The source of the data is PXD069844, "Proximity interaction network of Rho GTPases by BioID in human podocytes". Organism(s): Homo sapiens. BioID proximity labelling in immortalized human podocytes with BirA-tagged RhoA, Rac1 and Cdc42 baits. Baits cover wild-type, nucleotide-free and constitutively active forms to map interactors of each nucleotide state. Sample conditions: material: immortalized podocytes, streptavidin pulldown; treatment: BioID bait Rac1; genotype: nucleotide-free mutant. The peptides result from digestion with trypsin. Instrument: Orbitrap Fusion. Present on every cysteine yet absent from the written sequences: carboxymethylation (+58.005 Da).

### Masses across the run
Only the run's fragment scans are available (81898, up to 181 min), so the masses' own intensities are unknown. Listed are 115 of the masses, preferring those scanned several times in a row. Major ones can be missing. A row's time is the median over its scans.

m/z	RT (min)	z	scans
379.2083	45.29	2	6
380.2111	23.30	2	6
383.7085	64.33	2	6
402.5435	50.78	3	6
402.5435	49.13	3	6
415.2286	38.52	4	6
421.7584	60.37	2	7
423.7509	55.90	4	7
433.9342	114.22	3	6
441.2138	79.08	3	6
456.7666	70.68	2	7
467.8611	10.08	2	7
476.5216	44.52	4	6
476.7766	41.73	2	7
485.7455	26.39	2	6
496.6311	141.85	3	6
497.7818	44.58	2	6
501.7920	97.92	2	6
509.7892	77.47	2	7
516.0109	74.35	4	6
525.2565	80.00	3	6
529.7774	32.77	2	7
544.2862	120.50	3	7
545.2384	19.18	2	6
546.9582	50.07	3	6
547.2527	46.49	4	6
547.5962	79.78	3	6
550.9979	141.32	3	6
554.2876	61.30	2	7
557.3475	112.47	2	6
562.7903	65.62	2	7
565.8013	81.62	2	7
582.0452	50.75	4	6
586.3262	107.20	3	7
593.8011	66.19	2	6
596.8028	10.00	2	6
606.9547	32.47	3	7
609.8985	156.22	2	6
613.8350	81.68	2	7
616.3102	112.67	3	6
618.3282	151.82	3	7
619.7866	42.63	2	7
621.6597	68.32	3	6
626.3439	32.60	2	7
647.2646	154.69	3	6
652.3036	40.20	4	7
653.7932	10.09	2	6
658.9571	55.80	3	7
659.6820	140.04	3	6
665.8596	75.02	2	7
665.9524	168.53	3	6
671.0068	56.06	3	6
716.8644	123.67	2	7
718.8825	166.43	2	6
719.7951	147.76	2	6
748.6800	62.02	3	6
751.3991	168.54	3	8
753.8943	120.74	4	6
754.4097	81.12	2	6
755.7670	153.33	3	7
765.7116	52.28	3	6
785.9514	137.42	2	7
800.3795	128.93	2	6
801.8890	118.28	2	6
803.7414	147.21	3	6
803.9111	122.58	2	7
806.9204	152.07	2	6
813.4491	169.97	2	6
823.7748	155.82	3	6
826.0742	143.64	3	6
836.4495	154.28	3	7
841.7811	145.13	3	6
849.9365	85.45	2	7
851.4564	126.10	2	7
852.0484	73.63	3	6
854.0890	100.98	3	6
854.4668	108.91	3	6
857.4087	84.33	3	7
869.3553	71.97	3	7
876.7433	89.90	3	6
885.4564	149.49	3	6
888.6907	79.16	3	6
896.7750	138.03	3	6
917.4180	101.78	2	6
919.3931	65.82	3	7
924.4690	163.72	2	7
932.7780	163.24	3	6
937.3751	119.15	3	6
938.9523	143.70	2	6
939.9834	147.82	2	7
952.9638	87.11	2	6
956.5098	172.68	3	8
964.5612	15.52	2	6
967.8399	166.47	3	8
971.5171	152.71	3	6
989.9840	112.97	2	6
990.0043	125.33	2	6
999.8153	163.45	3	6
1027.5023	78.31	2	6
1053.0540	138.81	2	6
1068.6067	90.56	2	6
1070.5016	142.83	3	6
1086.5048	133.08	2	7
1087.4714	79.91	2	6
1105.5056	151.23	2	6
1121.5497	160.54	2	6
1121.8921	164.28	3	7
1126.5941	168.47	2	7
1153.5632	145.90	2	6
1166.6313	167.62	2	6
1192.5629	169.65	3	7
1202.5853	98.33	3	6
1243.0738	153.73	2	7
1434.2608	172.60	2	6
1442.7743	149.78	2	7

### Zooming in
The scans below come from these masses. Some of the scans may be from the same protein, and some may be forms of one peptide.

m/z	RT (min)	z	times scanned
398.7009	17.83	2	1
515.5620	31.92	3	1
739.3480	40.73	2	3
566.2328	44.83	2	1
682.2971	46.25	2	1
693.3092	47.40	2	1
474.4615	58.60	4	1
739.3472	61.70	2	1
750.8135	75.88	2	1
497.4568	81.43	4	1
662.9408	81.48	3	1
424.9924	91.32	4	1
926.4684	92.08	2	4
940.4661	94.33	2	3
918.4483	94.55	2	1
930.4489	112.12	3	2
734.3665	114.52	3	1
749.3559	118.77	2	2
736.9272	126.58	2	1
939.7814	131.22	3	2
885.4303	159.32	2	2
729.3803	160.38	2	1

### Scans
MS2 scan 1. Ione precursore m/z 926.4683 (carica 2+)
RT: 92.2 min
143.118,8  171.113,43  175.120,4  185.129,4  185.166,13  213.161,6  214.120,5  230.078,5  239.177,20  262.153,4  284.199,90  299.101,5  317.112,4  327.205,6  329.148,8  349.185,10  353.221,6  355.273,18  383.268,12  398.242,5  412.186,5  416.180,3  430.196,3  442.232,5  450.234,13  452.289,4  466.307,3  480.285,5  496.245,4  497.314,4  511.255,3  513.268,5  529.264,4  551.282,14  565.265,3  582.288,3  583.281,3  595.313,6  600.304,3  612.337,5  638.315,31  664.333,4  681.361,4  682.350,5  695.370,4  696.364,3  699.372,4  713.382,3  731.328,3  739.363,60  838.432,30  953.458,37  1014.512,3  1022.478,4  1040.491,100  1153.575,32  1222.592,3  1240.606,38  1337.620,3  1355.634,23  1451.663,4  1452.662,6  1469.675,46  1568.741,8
ID: VALVNDSLSDVTSTTSSR
Reliability: 0.99
Not ruled out: nothing close
Source protein: Zinc finger CCCH-type antiviral protein 1 (ZC3HAV1, Q7Z2W4)
Identified fragments: 143.118 -> a2 | 171.113 -> b2 | 175.120 -> y1 | 185.129 -> internal AL | 185.166 -> internal LV-CO | 213.161 -> internal LV | 214.120 -> internal VN | 230.078 -> internal ND | 262.153 -> y2 | 284.199 -> b3 | 299.101 -> internal NDS-H2O | 317.112 -> internal NDS | 327.205 -> internal LVN | 329.148 -> internal VND | 349.185 -> y3 | 355.273 -> a4 | 383.268 -> b4 | 398.242 -> internal ALVN | 416.180 -> internal VNDS | 430.196 -> internal NDSL | 442.232 -> internal LVND | 450.234 -> y4 | 480.285 -> b5-NH3 | 497.314 -> b5 | 551.282 -> y5 | 595.313 -> b6-NH3 | 612.337 -> b6 | 638.315 -> y6 | 681.361 -> b7-H2O | 682.350 -> b7-NH3 | 699.372 -> b7 | 739.363 -> y7 | 838.432 -> y8 | 953.458 -> y9 | 1014.512 -> b10 | 1022.478 -> y10-H2O | 1040.491 -> y10 | 1153.575 -> y11 | 1222.592 -> y12-H2O | 1240.606 -> y12 | 1337.620 -> y13-H2O | 1355.634 -> y13 | 1451.663 -> y14-H2O | 1452.662 -> y14-NH3 | 1469.675 -> y14 | 1568.741 -> y15

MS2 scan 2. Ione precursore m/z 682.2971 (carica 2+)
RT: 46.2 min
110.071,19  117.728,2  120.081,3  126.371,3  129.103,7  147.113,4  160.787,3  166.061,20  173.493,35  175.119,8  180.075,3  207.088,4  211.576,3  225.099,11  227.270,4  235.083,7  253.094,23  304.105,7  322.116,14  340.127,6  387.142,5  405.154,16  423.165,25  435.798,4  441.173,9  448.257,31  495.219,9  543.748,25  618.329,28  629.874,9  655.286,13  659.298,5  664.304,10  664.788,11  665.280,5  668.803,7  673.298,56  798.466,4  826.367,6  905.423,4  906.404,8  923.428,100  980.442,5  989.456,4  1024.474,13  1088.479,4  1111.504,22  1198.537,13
ID: [Formyl]-HSSTPNSSEFSR
Reliability: 0.90
Not ruled out: nothing close
Source protein: Protein SREK1IP1 (SREK1IP1, Q8N9Q2)
Identified fragments: 110.071 -> imm. H | 120.081 -> imm. F | 166.061 -> b1 | 175.119 -> y1 | 225.099 -> a2 | 235.083 -> b2-H2O | 253.094 -> b2 | 322.116 -> b3-H2O | 340.127 -> b3 | 405.154 -> b8-NH3^2+ | 423.165 -> b4-H2O | 441.173 -> b4 | 673.298 -> precursor-H2O^2+ | 826.367 -> y7 | 905.423 -> y8-H2O | 906.404 -> y8-NH3 | 923.428 -> y8 | 1024.474 -> y9 | 1111.504 -> y10 | 1198.537 -> y11

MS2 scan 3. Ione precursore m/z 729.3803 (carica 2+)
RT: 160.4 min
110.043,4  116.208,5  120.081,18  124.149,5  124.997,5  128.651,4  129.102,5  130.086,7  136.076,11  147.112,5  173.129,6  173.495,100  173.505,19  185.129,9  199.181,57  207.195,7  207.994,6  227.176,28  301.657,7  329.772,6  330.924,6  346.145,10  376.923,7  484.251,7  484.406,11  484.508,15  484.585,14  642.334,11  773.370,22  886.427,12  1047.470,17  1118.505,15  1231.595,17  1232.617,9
ID: LILACIMGYFAGK
Reliability: 0.99
Not ruled out: nothing close
Source protein: OCIA domain-containing protein 1 (OCIAD1, Q9NX40)
Identified fragments: 120.081 -> imm. F | 129.102 -> y1-H2O | 130.086 -> y1-NH3 | 136.076 -> imm. Y | 147.112 -> y1 | 185.129 -> internal LA | 199.181 -> a2 | 227.176 -> b2 | 346.145 -> internal LAC | 642.334 -> y6 | 773.370 -> y7 | 1047.470 -> y9 | 1118.505 -> y10 | 1231.595 -> y11

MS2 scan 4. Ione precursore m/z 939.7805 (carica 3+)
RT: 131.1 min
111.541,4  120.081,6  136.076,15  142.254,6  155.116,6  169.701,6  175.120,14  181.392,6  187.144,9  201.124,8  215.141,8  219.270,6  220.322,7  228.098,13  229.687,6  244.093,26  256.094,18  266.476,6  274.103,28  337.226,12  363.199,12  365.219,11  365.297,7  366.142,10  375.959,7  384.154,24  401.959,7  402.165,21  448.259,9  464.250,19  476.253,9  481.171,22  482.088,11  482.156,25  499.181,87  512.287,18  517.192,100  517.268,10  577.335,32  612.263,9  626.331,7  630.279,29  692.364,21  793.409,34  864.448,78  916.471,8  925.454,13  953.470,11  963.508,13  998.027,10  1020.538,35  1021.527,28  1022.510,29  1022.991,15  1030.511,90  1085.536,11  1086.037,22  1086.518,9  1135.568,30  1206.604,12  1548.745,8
ID: [Formyl]-SGTQDIQPGPLFNNNADGVATDITSTR
Reliability: 0.85
Not ruled out: nothing close
Source protein: Zinc finger CCCH-type antiviral protein 1 (ZC3HAV1, Q7Z2W4)
Identified fragments: 120.081 -> imm. F | 175.120 -> y1 | 187.144 -> internal IT-CO | 215.141 -> internal IT | 244.093 -> internal QD | 256.094 -> b3-H2O | 274.103 -> b3 | 363.199 -> y3 | 365.219 -> internal PGPL | 384.154 -> b4-H2O | 402.165 -> b4 | 464.250 -> y4 | 499.181 -> b5-H2O | 512.287 -> internal PGPLF | 517.192 -> b5 | 577.335 -> y5 | 612.263 -> b6-H2O | 626.331 -> internal PGPLFN | 630.279 -> b6 | 692.364 -> y6 | 793.409 -> y7 | 864.448 -> y8 | 953.470 -> y18^2+ | 963.508 -> y9 | 1020.538 -> y10 | 1030.511 -> y20^2+ | 1085.536 -> y21-H2O^2+ | 1086.037 -> y21-NH3^2+ | 1135.568 -> y11 | 1206.604 -> y12 | 1548.745 -> y15

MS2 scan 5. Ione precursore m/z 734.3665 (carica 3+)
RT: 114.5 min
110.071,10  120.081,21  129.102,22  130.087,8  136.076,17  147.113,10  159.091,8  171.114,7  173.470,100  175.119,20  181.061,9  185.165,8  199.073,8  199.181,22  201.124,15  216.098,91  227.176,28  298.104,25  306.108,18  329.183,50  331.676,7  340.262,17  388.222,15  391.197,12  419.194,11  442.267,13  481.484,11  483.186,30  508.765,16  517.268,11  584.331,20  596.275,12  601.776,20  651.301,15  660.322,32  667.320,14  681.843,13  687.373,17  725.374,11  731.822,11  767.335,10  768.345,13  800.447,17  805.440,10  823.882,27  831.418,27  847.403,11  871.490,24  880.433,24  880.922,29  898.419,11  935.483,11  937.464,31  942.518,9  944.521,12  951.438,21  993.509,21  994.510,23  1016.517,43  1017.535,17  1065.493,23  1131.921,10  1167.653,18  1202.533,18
ID: SQLLLLACVHNYQPCVQR
Reliability: 0.99
Not ruled out: nothing close
Source protein: Endoplasmic reticulum aminopeptidase 1 (ERAP1, Q9NZ08)
Identified fragments: 110.071 -> imm. H | 136.076 -> imm. Y | 175.119 -> y1 | 199.073 -> b2-NH3 | 216.098 -> b2 | 329.183 -> b3 | 340.262 -> internal LLL | 442.267 -> b4 | 601.776 -> y9^2+ | 651.301 -> y10^2+ | 660.322 -> y5 | 731.822 -> y11^2+ | 767.335 -> y12^2+ | 823.882 -> y13^2+ | 880.433 -> y14^2+ | 951.438 -> y7 | 993.509 -> y16^2+ | 1065.493 -> y8 | 1202.533 -> y9

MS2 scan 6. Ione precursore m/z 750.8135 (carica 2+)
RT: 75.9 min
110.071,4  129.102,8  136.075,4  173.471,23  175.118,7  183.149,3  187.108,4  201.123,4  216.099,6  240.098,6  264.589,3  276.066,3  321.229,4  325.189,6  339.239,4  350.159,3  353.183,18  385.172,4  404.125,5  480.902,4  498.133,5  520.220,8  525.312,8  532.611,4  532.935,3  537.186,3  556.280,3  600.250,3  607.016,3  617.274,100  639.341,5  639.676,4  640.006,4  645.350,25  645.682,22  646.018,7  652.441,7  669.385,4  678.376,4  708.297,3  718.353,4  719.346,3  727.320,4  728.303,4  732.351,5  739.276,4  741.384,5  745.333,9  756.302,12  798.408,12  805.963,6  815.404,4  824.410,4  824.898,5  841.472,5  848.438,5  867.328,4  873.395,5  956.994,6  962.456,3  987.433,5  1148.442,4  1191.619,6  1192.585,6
ID: [Gln->pyro-Glu]-QQICNQQPPCSR
Reliability: 0.99
Not ruled out: nothing close
Source protein: Zinc finger CCCH-type antiviral protein 1 (ZC3HAV1, Q7Z2W4)
Identified fragments: 175.118 -> y1 | 240.098 -> b2 | 276.066 -> internal CN | 325.189 -> a3 | 353.183 -> b3 | 404.125 -> internal CNQ | 520.220 -> y4 | 600.250 -> y5-NH3 | 617.274 -> y5 | 727.320 -> y6-H2O | 728.303 -> y6-NH3 | 739.276 -> b6-NH3 | 745.333 -> y6 | 756.302 -> b6 | 867.328 -> b7-NH3 | 873.395 -> y7 | 987.433 -> y8 | 1148.442 -> y9

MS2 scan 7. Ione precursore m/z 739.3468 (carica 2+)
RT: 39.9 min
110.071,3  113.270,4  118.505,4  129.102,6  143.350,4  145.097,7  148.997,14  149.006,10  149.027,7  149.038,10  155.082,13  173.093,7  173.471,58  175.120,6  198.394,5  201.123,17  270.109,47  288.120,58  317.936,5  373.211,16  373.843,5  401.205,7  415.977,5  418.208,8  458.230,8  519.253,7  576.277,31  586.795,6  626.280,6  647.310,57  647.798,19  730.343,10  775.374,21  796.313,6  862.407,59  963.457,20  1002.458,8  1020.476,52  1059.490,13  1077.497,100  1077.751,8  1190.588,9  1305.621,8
ID: ATDLGGTSQAGTS[Formyl]QR
Reliability: 0.85
Not ruled out: nothing close
Source protein: Zinc finger CCCH-type antiviral protein 1 (ZC3HAV1, Q7Z2W4)
Identified fragments: 145.097 -> a2 | 155.082 -> b2-H2O | 173.093 -> b2 | 175.120 -> y1 | 270.109 -> b3-H2O | 288.120 -> b3 | 373.211 -> a4 | 401.205 -> b4 | 418.208 -> y3 | 458.230 -> b5 | 519.253 -> y4 | 576.277 -> y5 | 586.795 -> y12-H2O^2+ | 647.310 -> y6 | 730.343 -> precursor-H2O^2+ | 775.374 -> y7 | 862.407 -> y8 | 963.457 -> y9 | 1002.458 -> y10-H2O | 1020.476 -> y10 | 1059.490 -> y11-H2O | 1077.497 -> y11 | 1190.588 -> y12 | 1305.621 -> y13

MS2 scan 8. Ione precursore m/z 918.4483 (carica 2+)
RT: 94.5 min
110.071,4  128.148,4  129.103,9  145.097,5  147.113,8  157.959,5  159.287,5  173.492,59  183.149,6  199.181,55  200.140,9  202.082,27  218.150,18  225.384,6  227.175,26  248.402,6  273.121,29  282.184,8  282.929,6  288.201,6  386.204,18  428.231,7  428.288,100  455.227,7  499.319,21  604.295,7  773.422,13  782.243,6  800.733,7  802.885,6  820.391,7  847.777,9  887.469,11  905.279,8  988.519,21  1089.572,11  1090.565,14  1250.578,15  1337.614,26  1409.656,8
ID: IISNASCTTNCLAPLAK
Reliability: 0.99
Not ruled out: nothing close
Source protein: Glyceraldehyde-3-phosphate dehydrogenase (GAPDH, P04406)
Identified fragments: 129.103 -> y1-H2O | 147.113 -> y1 | 199.181 -> a2 | 200.140 -> y2-H2O | 202.082 -> internal SN | 218.150 -> y2 | 227.175 -> b2 | 273.121 -> internal SNA | 282.184 -> internal LAP | 386.204 -> internal ISNA | 428.288 -> y4 | 499.319 -> y5 | 773.422 -> y7 | 887.469 -> y8 | 988.519 -> y9 | 1089.572 -> y10 | 1250.578 -> y11 | 1337.614 -> y12

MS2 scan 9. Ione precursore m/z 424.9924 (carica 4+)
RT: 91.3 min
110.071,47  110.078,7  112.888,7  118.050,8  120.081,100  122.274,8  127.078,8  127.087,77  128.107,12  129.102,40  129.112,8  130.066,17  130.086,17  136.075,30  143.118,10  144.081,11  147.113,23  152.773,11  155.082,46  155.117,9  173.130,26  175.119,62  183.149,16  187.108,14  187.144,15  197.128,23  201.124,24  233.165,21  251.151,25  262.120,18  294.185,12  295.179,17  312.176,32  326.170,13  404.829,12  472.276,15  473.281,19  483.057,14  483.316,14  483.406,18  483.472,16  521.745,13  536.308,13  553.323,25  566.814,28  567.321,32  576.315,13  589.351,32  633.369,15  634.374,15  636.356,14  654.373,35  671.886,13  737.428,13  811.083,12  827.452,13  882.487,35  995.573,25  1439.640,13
ID: GPVTPLHLDLTQLHR
Reliability: 0.99
Not ruled out: nothing close
Source protein: Pleckstrin homology domain-containing family N member 1 (PLEKHN1, Q494U1)
Identified fragments: 110.071 -> imm. H | 127.087 -> a2 | 155.082 -> b2 | 175.119 -> y1 | 312.176 -> y2 | 553.323 -> y4 | 566.814 -> y9^2+ | 567.321 -> y9^2+ 13C | 576.315 -> internal PLHLD | 636.356 -> y5-H2O | 654.373 -> y5 | 671.886 -> y11^2+ | 882.487 -> y7 | 995.573 -> y8

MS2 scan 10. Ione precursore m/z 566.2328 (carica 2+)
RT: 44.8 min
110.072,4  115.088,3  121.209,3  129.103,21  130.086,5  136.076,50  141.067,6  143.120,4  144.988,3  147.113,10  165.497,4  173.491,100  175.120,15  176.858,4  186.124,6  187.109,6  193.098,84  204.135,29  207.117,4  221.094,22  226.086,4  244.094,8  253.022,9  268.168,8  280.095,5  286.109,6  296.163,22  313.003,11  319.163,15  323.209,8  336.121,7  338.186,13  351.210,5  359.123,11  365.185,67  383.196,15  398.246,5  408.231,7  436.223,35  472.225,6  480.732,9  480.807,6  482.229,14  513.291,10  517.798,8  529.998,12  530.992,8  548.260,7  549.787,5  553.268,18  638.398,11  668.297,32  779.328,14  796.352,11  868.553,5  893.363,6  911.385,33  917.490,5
ID: GYDQS[Formyl]AYDGK
Reliability: 0.90
Not ruled out: nothing close
Source protein: HLA class I histocompatibility antigen, C alpha chain (HLA-C, P10321)
Identified fragments: 129.103 -> y1-H2O | 130.086 -> y1-NH3 | 136.076 -> imm. Y | 147.113 -> y1 | 186.124 -> y2-H2O | 187.109 -> y2-NH3 | 193.098 -> a2 | 204.135 -> y2 | 221.094 -> b2 | 244.094 -> internal DQ | 319.163 -> y3 | 336.121 -> b3 | 359.123 -> internal DQS[Formyl] | 482.229 -> y4 | 553.268 -> y5 | 668.297 -> y6 | 779.328 -> y7-NH3 | 796.352 -> y7 | 893.363 -> y8-H2O | 911.385 -> y8

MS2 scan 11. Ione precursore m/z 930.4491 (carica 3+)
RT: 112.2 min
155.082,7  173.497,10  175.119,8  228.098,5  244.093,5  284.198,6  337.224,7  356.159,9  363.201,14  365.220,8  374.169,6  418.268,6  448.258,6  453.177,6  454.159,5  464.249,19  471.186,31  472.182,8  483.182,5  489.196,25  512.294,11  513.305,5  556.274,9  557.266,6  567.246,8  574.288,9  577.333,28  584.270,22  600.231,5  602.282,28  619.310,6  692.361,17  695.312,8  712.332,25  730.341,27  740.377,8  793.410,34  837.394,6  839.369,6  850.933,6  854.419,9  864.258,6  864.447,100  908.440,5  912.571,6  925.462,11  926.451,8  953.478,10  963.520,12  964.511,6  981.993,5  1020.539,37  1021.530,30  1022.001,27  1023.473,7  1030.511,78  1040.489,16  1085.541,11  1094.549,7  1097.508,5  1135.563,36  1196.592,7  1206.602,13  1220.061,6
Relative to scan 4, the neutral mass is about 27.99 Da lighter. Shared peaks include scan 4's y7, y8, y9, y10, y11, y12, y18^2+ and y20^2+. Shifted by that mass: that scan's b4 to 374.169, b5 to 489.196, b6 to 602.282.
ID: SGTQDIQPGPLFNNNADGVATDITSTR
Reliability: 0.99
Not ruled out: nothing close
Source protein: Zinc finger CCCH-type antiviral protein 1 (ZC3HAV1, Q7Z2W4)
Identified fragments: 155.082 -> internal PG | 175.119 -> y1 | 228.098 -> b3-H2O | 244.093 -> internal QD | 356.159 -> b4-H2O | 363.201 -> y3 | 365.220 -> internal PGPL | 374.169 -> b4 | 464.249 -> y4 | 471.186 -> b5-H2O | 489.196 -> b5 | 574.288 -> a6 | 577.333 -> y5 | 584.270 -> b6-H2O | 602.282 -> b6 | 692.361 -> y6 | 712.332 -> b7-H2O | 730.341 -> b7 | 793.410 -> y7 | 864.447 -> y8 | 953.478 -> y18^2+ | 963.520 -> y9 | 981.993 -> y19^2+ | 1020.539 -> y10 | 1022.001 -> y20-NH3^2+ | 1030.511 -> y20^2+ | 1085.541 -> y21-H2O^2+ | 1094.549 -> b11 | 1135.563 -> y11 | 1206.602 -> y12

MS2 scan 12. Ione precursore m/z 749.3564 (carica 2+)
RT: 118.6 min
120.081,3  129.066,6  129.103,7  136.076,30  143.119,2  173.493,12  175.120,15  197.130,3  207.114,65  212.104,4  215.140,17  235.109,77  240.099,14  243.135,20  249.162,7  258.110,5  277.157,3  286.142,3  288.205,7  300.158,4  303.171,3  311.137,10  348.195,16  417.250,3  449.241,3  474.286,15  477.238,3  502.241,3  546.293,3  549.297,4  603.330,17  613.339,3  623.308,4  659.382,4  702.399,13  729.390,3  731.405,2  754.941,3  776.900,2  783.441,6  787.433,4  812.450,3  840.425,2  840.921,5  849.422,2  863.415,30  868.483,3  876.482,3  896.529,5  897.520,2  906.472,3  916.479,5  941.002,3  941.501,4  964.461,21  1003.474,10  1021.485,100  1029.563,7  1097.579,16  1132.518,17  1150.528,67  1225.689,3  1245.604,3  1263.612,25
ID: AYLEGTCVEWLR
Reliability: 0.99
Not ruled out: nothing close
Source protein: HLA class I histocompatibility antigen, C alpha chain (HLA-C, P10321)
Identified fragments: 136.076 -> imm. Y | 175.120 -> y1 | 207.114 -> a2 | 215.140 -> internal LE-CO | 235.109 -> b2 | 243.135 -> internal LE | 249.162 -> internal YL-CO | 277.157 -> internal YL | 288.205 -> y2 | 300.158 -> internal LEG | 348.195 -> b3 | 449.241 -> a4 | 474.286 -> y3 | 477.238 -> b4 | 502.241 -> y8-H2O^2+ | 603.330 -> y4 | 623.308 -> y10-H2O^2+ | 702.399 -> y5 | 863.415 -> y6 | 964.461 -> y7 | 1003.474 -> y8-H2O | 1021.485 -> y8 | 1132.518 -> y9-H2O | 1150.528 -> y9 | 1245.604 -> y10-H2O | 1263.612 -> y10

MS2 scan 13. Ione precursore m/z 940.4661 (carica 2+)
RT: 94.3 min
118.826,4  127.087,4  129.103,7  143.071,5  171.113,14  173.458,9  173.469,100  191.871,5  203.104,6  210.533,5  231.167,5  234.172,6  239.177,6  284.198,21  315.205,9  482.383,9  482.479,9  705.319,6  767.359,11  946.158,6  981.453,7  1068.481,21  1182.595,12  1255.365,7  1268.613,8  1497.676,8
ID: VALVNDSLSDVTS[Formyl]TTSSR
Reliability: 0.10
Not ruled out: VALVNDSLSDVTSTTS[Formyl]SR (0.10); VALVNDSLSDVTSTTSS[Formyl]R (0.10)
The site of the modification is ambiguous.
Source protein: Zinc finger CCCH-type antiviral protein 1 (ZC3HAV1, Q7Z2W4), if the peptide is right
Identified fragments for the first candidate: 171.113 -> b2 | 284.198 -> b3 | 767.359 -> y7 | 981.453 -> y9 | 1068.481 -> y10 | 1268.613 -> y12 | 1497.676 -> y14

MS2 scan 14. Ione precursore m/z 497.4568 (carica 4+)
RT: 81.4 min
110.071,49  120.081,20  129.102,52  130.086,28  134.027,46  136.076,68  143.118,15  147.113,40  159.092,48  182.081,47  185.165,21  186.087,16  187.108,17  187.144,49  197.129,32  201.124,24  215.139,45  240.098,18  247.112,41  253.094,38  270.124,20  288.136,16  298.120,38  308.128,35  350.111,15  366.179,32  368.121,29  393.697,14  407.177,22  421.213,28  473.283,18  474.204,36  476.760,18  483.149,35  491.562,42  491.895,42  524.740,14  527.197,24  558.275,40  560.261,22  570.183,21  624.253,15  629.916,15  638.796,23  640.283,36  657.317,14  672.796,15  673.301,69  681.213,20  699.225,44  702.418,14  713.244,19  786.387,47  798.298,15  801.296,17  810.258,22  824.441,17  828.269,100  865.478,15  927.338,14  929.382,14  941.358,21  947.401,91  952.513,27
ID: VDDHDSEEICLDHLCK
Reliability: 0.99
Not ruled out: nothing close
Source protein: Zinc finger CCCH-type antiviral protein 1 (ZC3HAV1, Q7Z2W4)
Identified fragments: 110.071 -> imm. H | 129.102 -> y1-H2O | 130.086 -> y1-NH3 | 147.113 -> y1 | 187.108 -> a2 | 308.128 -> y2 | 366.179 -> internal LDH | 368.121 -> internal DDH | 393.697 -> y6^2+ | 421.213 -> y3 | 474.204 -> y7^2+ | 483.149 -> internal DDHD | 527.197 -> internal CLDH | 558.275 -> y4 | 629.916 -> y15^3+ | 673.301 -> y5 | 786.387 -> y6 | 798.298 -> b7 | 927.338 -> b8 | 929.382 -> y7-H2O | 947.401 -> y7

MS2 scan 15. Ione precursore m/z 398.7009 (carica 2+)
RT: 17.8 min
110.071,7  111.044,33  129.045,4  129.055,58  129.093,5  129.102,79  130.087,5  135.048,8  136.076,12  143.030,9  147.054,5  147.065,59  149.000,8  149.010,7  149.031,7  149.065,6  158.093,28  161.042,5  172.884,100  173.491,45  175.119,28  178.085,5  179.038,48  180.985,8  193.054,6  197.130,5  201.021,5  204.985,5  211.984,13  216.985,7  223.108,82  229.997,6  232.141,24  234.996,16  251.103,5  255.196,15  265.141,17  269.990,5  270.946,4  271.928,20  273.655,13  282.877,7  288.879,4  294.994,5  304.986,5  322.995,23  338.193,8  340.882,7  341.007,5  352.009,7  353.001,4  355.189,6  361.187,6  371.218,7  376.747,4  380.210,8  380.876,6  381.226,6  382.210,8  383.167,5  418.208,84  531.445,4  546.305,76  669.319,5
ID: SYKGEGR
Reliability: 0.99
Not ruled out: nothing close
Source protein: Zinc finger CCCH-type antiviral protein 1 (ZC3HAV1, Q7Z2W4)
Identified fragments: 136.076 -> imm. Y | 158.093 -> y1-NH3 | 175.119 -> y1 | 223.108 -> a2 | 232.141 -> y2 | 251.103 -> b2 | 265.141 -> y5-NH3^2+ | 273.655 -> y5^2+ | 355.189 -> y6^2+ | 361.187 -> y3 | 418.208 -> y4 | 546.305 -> y5

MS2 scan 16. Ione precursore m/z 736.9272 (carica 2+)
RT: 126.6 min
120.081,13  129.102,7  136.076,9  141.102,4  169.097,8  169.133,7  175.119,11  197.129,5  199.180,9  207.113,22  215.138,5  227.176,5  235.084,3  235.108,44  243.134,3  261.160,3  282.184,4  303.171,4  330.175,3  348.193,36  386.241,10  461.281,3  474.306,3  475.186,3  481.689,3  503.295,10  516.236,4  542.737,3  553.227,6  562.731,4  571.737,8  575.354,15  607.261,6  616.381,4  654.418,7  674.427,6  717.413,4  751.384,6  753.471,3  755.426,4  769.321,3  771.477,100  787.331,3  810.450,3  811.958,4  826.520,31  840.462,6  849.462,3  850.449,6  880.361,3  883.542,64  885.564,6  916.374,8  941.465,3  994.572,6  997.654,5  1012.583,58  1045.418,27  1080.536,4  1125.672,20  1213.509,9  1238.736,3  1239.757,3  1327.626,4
ID: SFLIEGPLINTIR
Reliability: 0.99
Not ruled out: nothing close
Source protein: Pleckstrin homology domain-containing family N member 1 (PLEKHN1, Q494U1)
Identified fragments: 120.081 -> imm. F | 175.119 -> y1 | 197.129 -> internal TI-H2O | 199.180 -> internal LI-CO | 207.113 -> a2 | 215.138 -> internal TI | 227.176 -> internal LI | 235.108 -> b2 | 243.134 -> internal IE | 261.160 -> internal FL | 348.193 -> b3 | 461.281 -> b4 | 503.295 -> y4 | 616.381 -> y5 | 826.520 -> y7 | 883.542 -> y8 | 994.572 -> y9-H2O | 1012.583 -> y9 | 1125.672 -> y10 | 1238.736 -> y11

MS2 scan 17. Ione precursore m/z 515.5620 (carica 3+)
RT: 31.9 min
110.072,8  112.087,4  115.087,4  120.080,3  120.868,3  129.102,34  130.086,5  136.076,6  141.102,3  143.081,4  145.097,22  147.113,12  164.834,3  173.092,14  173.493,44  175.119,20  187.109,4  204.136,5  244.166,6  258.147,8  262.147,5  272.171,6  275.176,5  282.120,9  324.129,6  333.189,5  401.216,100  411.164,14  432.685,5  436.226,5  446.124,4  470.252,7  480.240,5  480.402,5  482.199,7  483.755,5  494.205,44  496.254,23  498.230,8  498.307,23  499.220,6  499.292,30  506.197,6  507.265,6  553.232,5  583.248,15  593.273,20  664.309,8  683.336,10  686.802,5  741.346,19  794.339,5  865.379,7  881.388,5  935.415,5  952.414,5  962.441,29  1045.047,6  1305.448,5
ID: TASGHEPGGSAVCASR
Reliability: 0.99
Not ruled out: nothing close
Source protein: Pleckstrin homology domain-containing family N member 1 (PLEKHN1, Q494U1)
Identified fragments: 110.072 -> imm. H | 112.087 -> imm. R-NH3 | 145.097 -> a2 | 173.092 -> b2 | 175.119 -> y1 | 258.147 -> internal SAV | 262.147 -> y2 | 282.120 -> internal SGH | 324.129 -> internal GHE | 333.189 -> y3 | 411.164 -> internal SGHE | 494.205 -> y4 | 583.248 -> b6 | 593.273 -> y5 | 664.309 -> y6 | 686.802 -> y14^2+ | 794.339 -> b9 | 865.379 -> y9 | 881.388 -> b10 | 952.414 -> b11 | 962.441 -> y10

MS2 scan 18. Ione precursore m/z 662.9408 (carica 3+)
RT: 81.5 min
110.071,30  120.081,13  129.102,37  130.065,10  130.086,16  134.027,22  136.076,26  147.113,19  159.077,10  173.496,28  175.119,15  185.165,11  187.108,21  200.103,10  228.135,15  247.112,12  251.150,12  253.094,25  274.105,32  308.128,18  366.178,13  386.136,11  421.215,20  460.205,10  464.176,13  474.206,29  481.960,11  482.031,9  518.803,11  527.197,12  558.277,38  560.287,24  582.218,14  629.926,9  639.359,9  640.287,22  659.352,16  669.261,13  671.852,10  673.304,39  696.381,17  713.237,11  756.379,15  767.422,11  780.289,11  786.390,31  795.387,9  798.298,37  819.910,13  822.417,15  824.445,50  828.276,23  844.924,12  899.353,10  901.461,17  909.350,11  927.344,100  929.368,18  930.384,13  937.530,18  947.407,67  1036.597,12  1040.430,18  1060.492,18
The same neutral mass as scan 14, at another charge and at about the same time. The peaks in common include scan 14's y2, y3, y4, y5, y6, y7, y7^2+ and y15^3+.
ID: VDDHDSEEICLDHLCK
Reliability: 0.99
Not ruled out: nothing close
Source protein: Zinc finger CCCH-type antiviral protein 1 (ZC3HAV1, Q7Z2W4)
Identified fragments: 110.071 -> imm. H | 129.102 -> y1-H2O | 130.086 -> y1-NH3 | 147.113 -> y1 | 187.108 -> a2 | 253.094 -> internal DH | 308.128 -> y2 | 421.215 -> y3 | 464.176 -> b8^2+ | 474.206 -> y7^2+ | 527.197 -> internal CLDH | 558.277 -> y4 | 582.218 -> b5 | 629.926 -> y15^3+ | 669.261 -> b6 | 673.304 -> y5 | 780.289 -> b7-H2O | 786.390 -> y6 | 798.298 -> b7 | 899.353 -> a8 | 927.344 -> b8 | 930.384 -> y7-NH3 | 947.407 -> y7 | 1040.430 -> b9 | 1060.492 -> y8

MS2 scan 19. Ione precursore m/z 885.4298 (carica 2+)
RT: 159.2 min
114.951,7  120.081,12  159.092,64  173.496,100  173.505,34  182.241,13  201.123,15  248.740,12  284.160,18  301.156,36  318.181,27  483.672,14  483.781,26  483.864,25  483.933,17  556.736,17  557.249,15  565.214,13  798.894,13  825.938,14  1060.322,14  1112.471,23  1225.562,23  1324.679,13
ID: CPQLGGPEASGGLVQWI
Reliability: 0.90
Not ruled out: nothing close
Source protein: Pleckstrin homology domain-containing family N member 1 (PLEKHN1, Q494U1)
Identified fragments: 159.092 -> imm. W | 318.181 -> y2 | 557.249 -> b5 | 1112.471 -> b12 | 1225.562 -> b13

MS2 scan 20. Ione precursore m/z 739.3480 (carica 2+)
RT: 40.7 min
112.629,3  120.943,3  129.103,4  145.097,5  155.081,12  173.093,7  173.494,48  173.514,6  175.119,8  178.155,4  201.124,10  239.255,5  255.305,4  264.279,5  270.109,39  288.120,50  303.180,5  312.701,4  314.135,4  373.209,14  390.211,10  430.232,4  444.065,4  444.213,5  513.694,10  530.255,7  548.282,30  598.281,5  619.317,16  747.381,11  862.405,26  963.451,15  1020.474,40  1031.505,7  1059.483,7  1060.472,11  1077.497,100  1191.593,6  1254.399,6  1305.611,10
The same precursor as scan 7. A modification may sit on another residue here, which would move the fragments between the two sites. Recurring here: that scan's b2, b3, y1, y8, y9, y10, y11 and y13.
ID: ATDLGGTS[Formyl]QAGTSQR
Reliability: 0.90
Not ruled out: nothing close
Source protein: Zinc finger CCCH-type antiviral protein 1 (ZC3HAV1, Q7Z2W4)
Identified fragments: 145.097 -> a2 | 155.081 -> b2-H2O | 173.093 -> b2 | 175.119 -> y1 | 270.109 -> b3-H2O | 288.120 -> b3 | 303.180 -> y2 | 390.211 -> y3 | 548.282 -> y5 | 598.281 -> b7-H2O | 619.317 -> y6 | 747.381 -> y7 | 862.405 -> y8 | 963.451 -> y9 | 1020.474 -> y10 | 1059.483 -> y11-H2O | 1060.472 -> y11-NH3 | 1077.497 -> y11 | 1305.611 -> y13

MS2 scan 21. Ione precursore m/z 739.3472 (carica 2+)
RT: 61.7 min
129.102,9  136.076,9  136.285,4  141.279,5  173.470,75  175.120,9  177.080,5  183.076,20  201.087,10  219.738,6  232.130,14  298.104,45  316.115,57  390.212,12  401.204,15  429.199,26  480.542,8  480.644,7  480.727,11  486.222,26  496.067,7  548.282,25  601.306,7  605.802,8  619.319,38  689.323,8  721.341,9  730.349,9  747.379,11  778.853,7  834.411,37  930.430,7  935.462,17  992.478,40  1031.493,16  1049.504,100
Same precursor as scan 20, but 21 min later. A modification may sit on another residue here, which would move the fragments between the two sites. Recurring here: that scan's y1, y3, y5, y6 and y7.
ID: [Formyl]-ATDLGGTSQAGTSQR
Reliability: 0.90
Not ruled out: nothing close
Source protein: Zinc finger CCCH-type antiviral protein 1 (ZC3HAV1, Q7Z2W4)
Identified fragments: 175.120 -> y1 | 183.076 -> b2-H2O | 201.087 -> b2 | 298.104 -> b3-H2O | 316.115 -> b3 | 390.212 -> y3 | 401.204 -> a4 | 429.199 -> b4 | 486.222 -> b5 | 548.282 -> y5 | 601.306 -> y6-H2O | 619.319 -> y6 | 730.349 -> precursor-H2O^2+ | 747.379 -> y7 | 834.411 -> y8 | 930.430 -> b10 | 935.462 -> y9 | 992.478 -> y10 | 1031.493 -> y11-H2O | 1049.504 -> y11

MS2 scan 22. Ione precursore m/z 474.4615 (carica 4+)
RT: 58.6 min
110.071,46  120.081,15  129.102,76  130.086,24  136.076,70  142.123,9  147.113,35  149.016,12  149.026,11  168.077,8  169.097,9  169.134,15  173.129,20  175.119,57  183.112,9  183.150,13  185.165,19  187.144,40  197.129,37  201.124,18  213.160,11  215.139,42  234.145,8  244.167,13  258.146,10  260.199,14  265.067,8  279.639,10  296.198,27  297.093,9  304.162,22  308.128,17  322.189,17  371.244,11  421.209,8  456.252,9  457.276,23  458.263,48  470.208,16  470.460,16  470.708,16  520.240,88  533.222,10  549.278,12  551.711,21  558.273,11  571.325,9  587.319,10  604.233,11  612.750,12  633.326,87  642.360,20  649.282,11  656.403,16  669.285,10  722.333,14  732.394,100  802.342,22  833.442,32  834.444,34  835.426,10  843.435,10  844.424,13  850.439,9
ID: KYCQRPCDNLHLCK
Reliability: 0.90
Not ruled out: nothing close
Source protein: Zinc finger CCCH-type antiviral protein 1 (ZC3HAV1, Q7Z2W4)
Identified fragments: 110.071 -> imm. H | 129.102 -> y1-H2O | 130.086 -> y1-NH3 | 136.076 -> imm. Y | 147.113 -> y1 | 279.639 -> y4^2+ | 308.128 -> y2 | 421.209 -> y3 | 470.208 -> precursor-NH3^4+ | 470.460 -> precursor-NH3^4+ 13C | 470.708 -> precursor-NH3^4+ 13C2 | 558.273 -> y4 | 604.233 -> b9-NH3^2+ | 612.750 -> b9^2+ | 649.282 -> y10-NH3^2+ | 669.285 -> b10^2+ | 802.342 -> y12^2+

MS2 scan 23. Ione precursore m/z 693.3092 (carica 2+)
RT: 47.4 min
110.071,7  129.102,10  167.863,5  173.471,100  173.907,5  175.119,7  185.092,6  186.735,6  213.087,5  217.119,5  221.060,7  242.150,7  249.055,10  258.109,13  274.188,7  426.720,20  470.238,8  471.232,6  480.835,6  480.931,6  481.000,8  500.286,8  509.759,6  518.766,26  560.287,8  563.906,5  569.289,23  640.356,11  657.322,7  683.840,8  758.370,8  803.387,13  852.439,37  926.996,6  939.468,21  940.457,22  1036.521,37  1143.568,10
ID: SCTPSPDQISHR
Reliability: 0.99
Not ruled out: nothing close
Source protein: Zinc finger CCCH-type antiviral protein 1 (ZC3HAV1, Q7Z2W4)
Identified fragments: 110.071 -> imm. H | 175.119 -> y1 | 185.092 -> internal PS | 213.087 -> internal PD | 221.060 -> a2 | 242.150 -> internal QI | 249.055 -> b2 | 426.720 -> y7^2+ | 470.238 -> y8^2+ | 509.759 -> y9-H2O^2+ | 518.766 -> y9^2+ | 560.287 -> y10-H2O^2+ | 569.289 -> y10^2+ | 640.356 -> y5 | 852.439 -> y7 | 939.468 -> y8 | 1036.521 -> y9

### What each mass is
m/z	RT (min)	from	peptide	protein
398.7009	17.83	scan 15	SYKGEGR	ZC3HAV1
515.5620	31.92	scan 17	TASGHEPGGSAVCASR	PLEKHN1
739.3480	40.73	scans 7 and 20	ATDLGGTS[Formyl]QAGTSQR	ZC3HAV1
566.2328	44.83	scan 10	GYDQS[Formyl]AYDGK	HLA-C
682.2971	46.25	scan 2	[Formyl]-HSSTPNSSEFSR	SREK1IP1
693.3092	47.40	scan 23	SCTPSPDQISHR	ZC3HAV1
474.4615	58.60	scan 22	KYCQRPCDNLHLCK	ZC3HAV1
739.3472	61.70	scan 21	[Formyl]-ATDLGGTSQAGTSQR	ZC3HAV1
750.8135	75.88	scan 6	[Gln->pyro-Glu]-QQICNQQPPCSR	ZC3HAV1
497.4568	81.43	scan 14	VDDHDSEEICLDHLCK	ZC3HAV1
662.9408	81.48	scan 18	VDDHDSEEICLDHLCK	ZC3HAV1
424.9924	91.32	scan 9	GPVTPLHLDLTQLHR	PLEKHN1
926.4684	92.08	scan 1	VALVNDSLSDVTSTTSSR	ZC3HAV1
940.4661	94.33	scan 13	VALVNDSLSDVTS[Formyl]TTSSR (only a guess)	ZC3HAV1, if the peptide is right
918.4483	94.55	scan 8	IISNASCTTNCLAPLAK	GAPDH
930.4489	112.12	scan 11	SGTQDIQPGPLFNNNADGVATDITSTR	ZC3HAV1
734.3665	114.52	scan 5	SQLLLLACVHNYQPCVQR	ERAP1
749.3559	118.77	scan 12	AYLEGTCVEWLR	HLA-C
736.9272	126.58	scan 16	SFLIEGPLINTIR	PLEKHN1
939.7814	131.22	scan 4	[Formyl]-SGTQDIQPGPLFNNNADGVATDITSTR	ZC3HAV1
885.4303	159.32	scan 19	CPQLGGPEASGGLVQWI	PLEKHN1
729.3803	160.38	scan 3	LILACIMGYFAGK	OCIAD1

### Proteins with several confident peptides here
- Scans 1, 4, 6, 7, 11, 14, 15, 18, 20, 21, 22 and 23: 8 peptides of Zinc finger CCCH-type antiviral protein 1 (ZC3HAV1, Q7Z2W4). These scans cover residues 76-89, 152-170, 271-282, 315-329, 417-443 and 486-519 of its 902 residues. Scan 13 may belong here too.
- Scans 9, 16, 17 and 19: 4 peptides of Pleckstrin homology domain-containing family N member 1 (PLEKHN1, Q494U1). These scans cover residues 212-227, 284-296, 420-434 and 595-611 of its 611 residues.
- Scans 10 and 12: 2 peptides of HLA class I histocompatibility antigen, C alpha chain (HLA-C, P10321). These scans cover residues 136-145 and 182-193 of its 366 residues.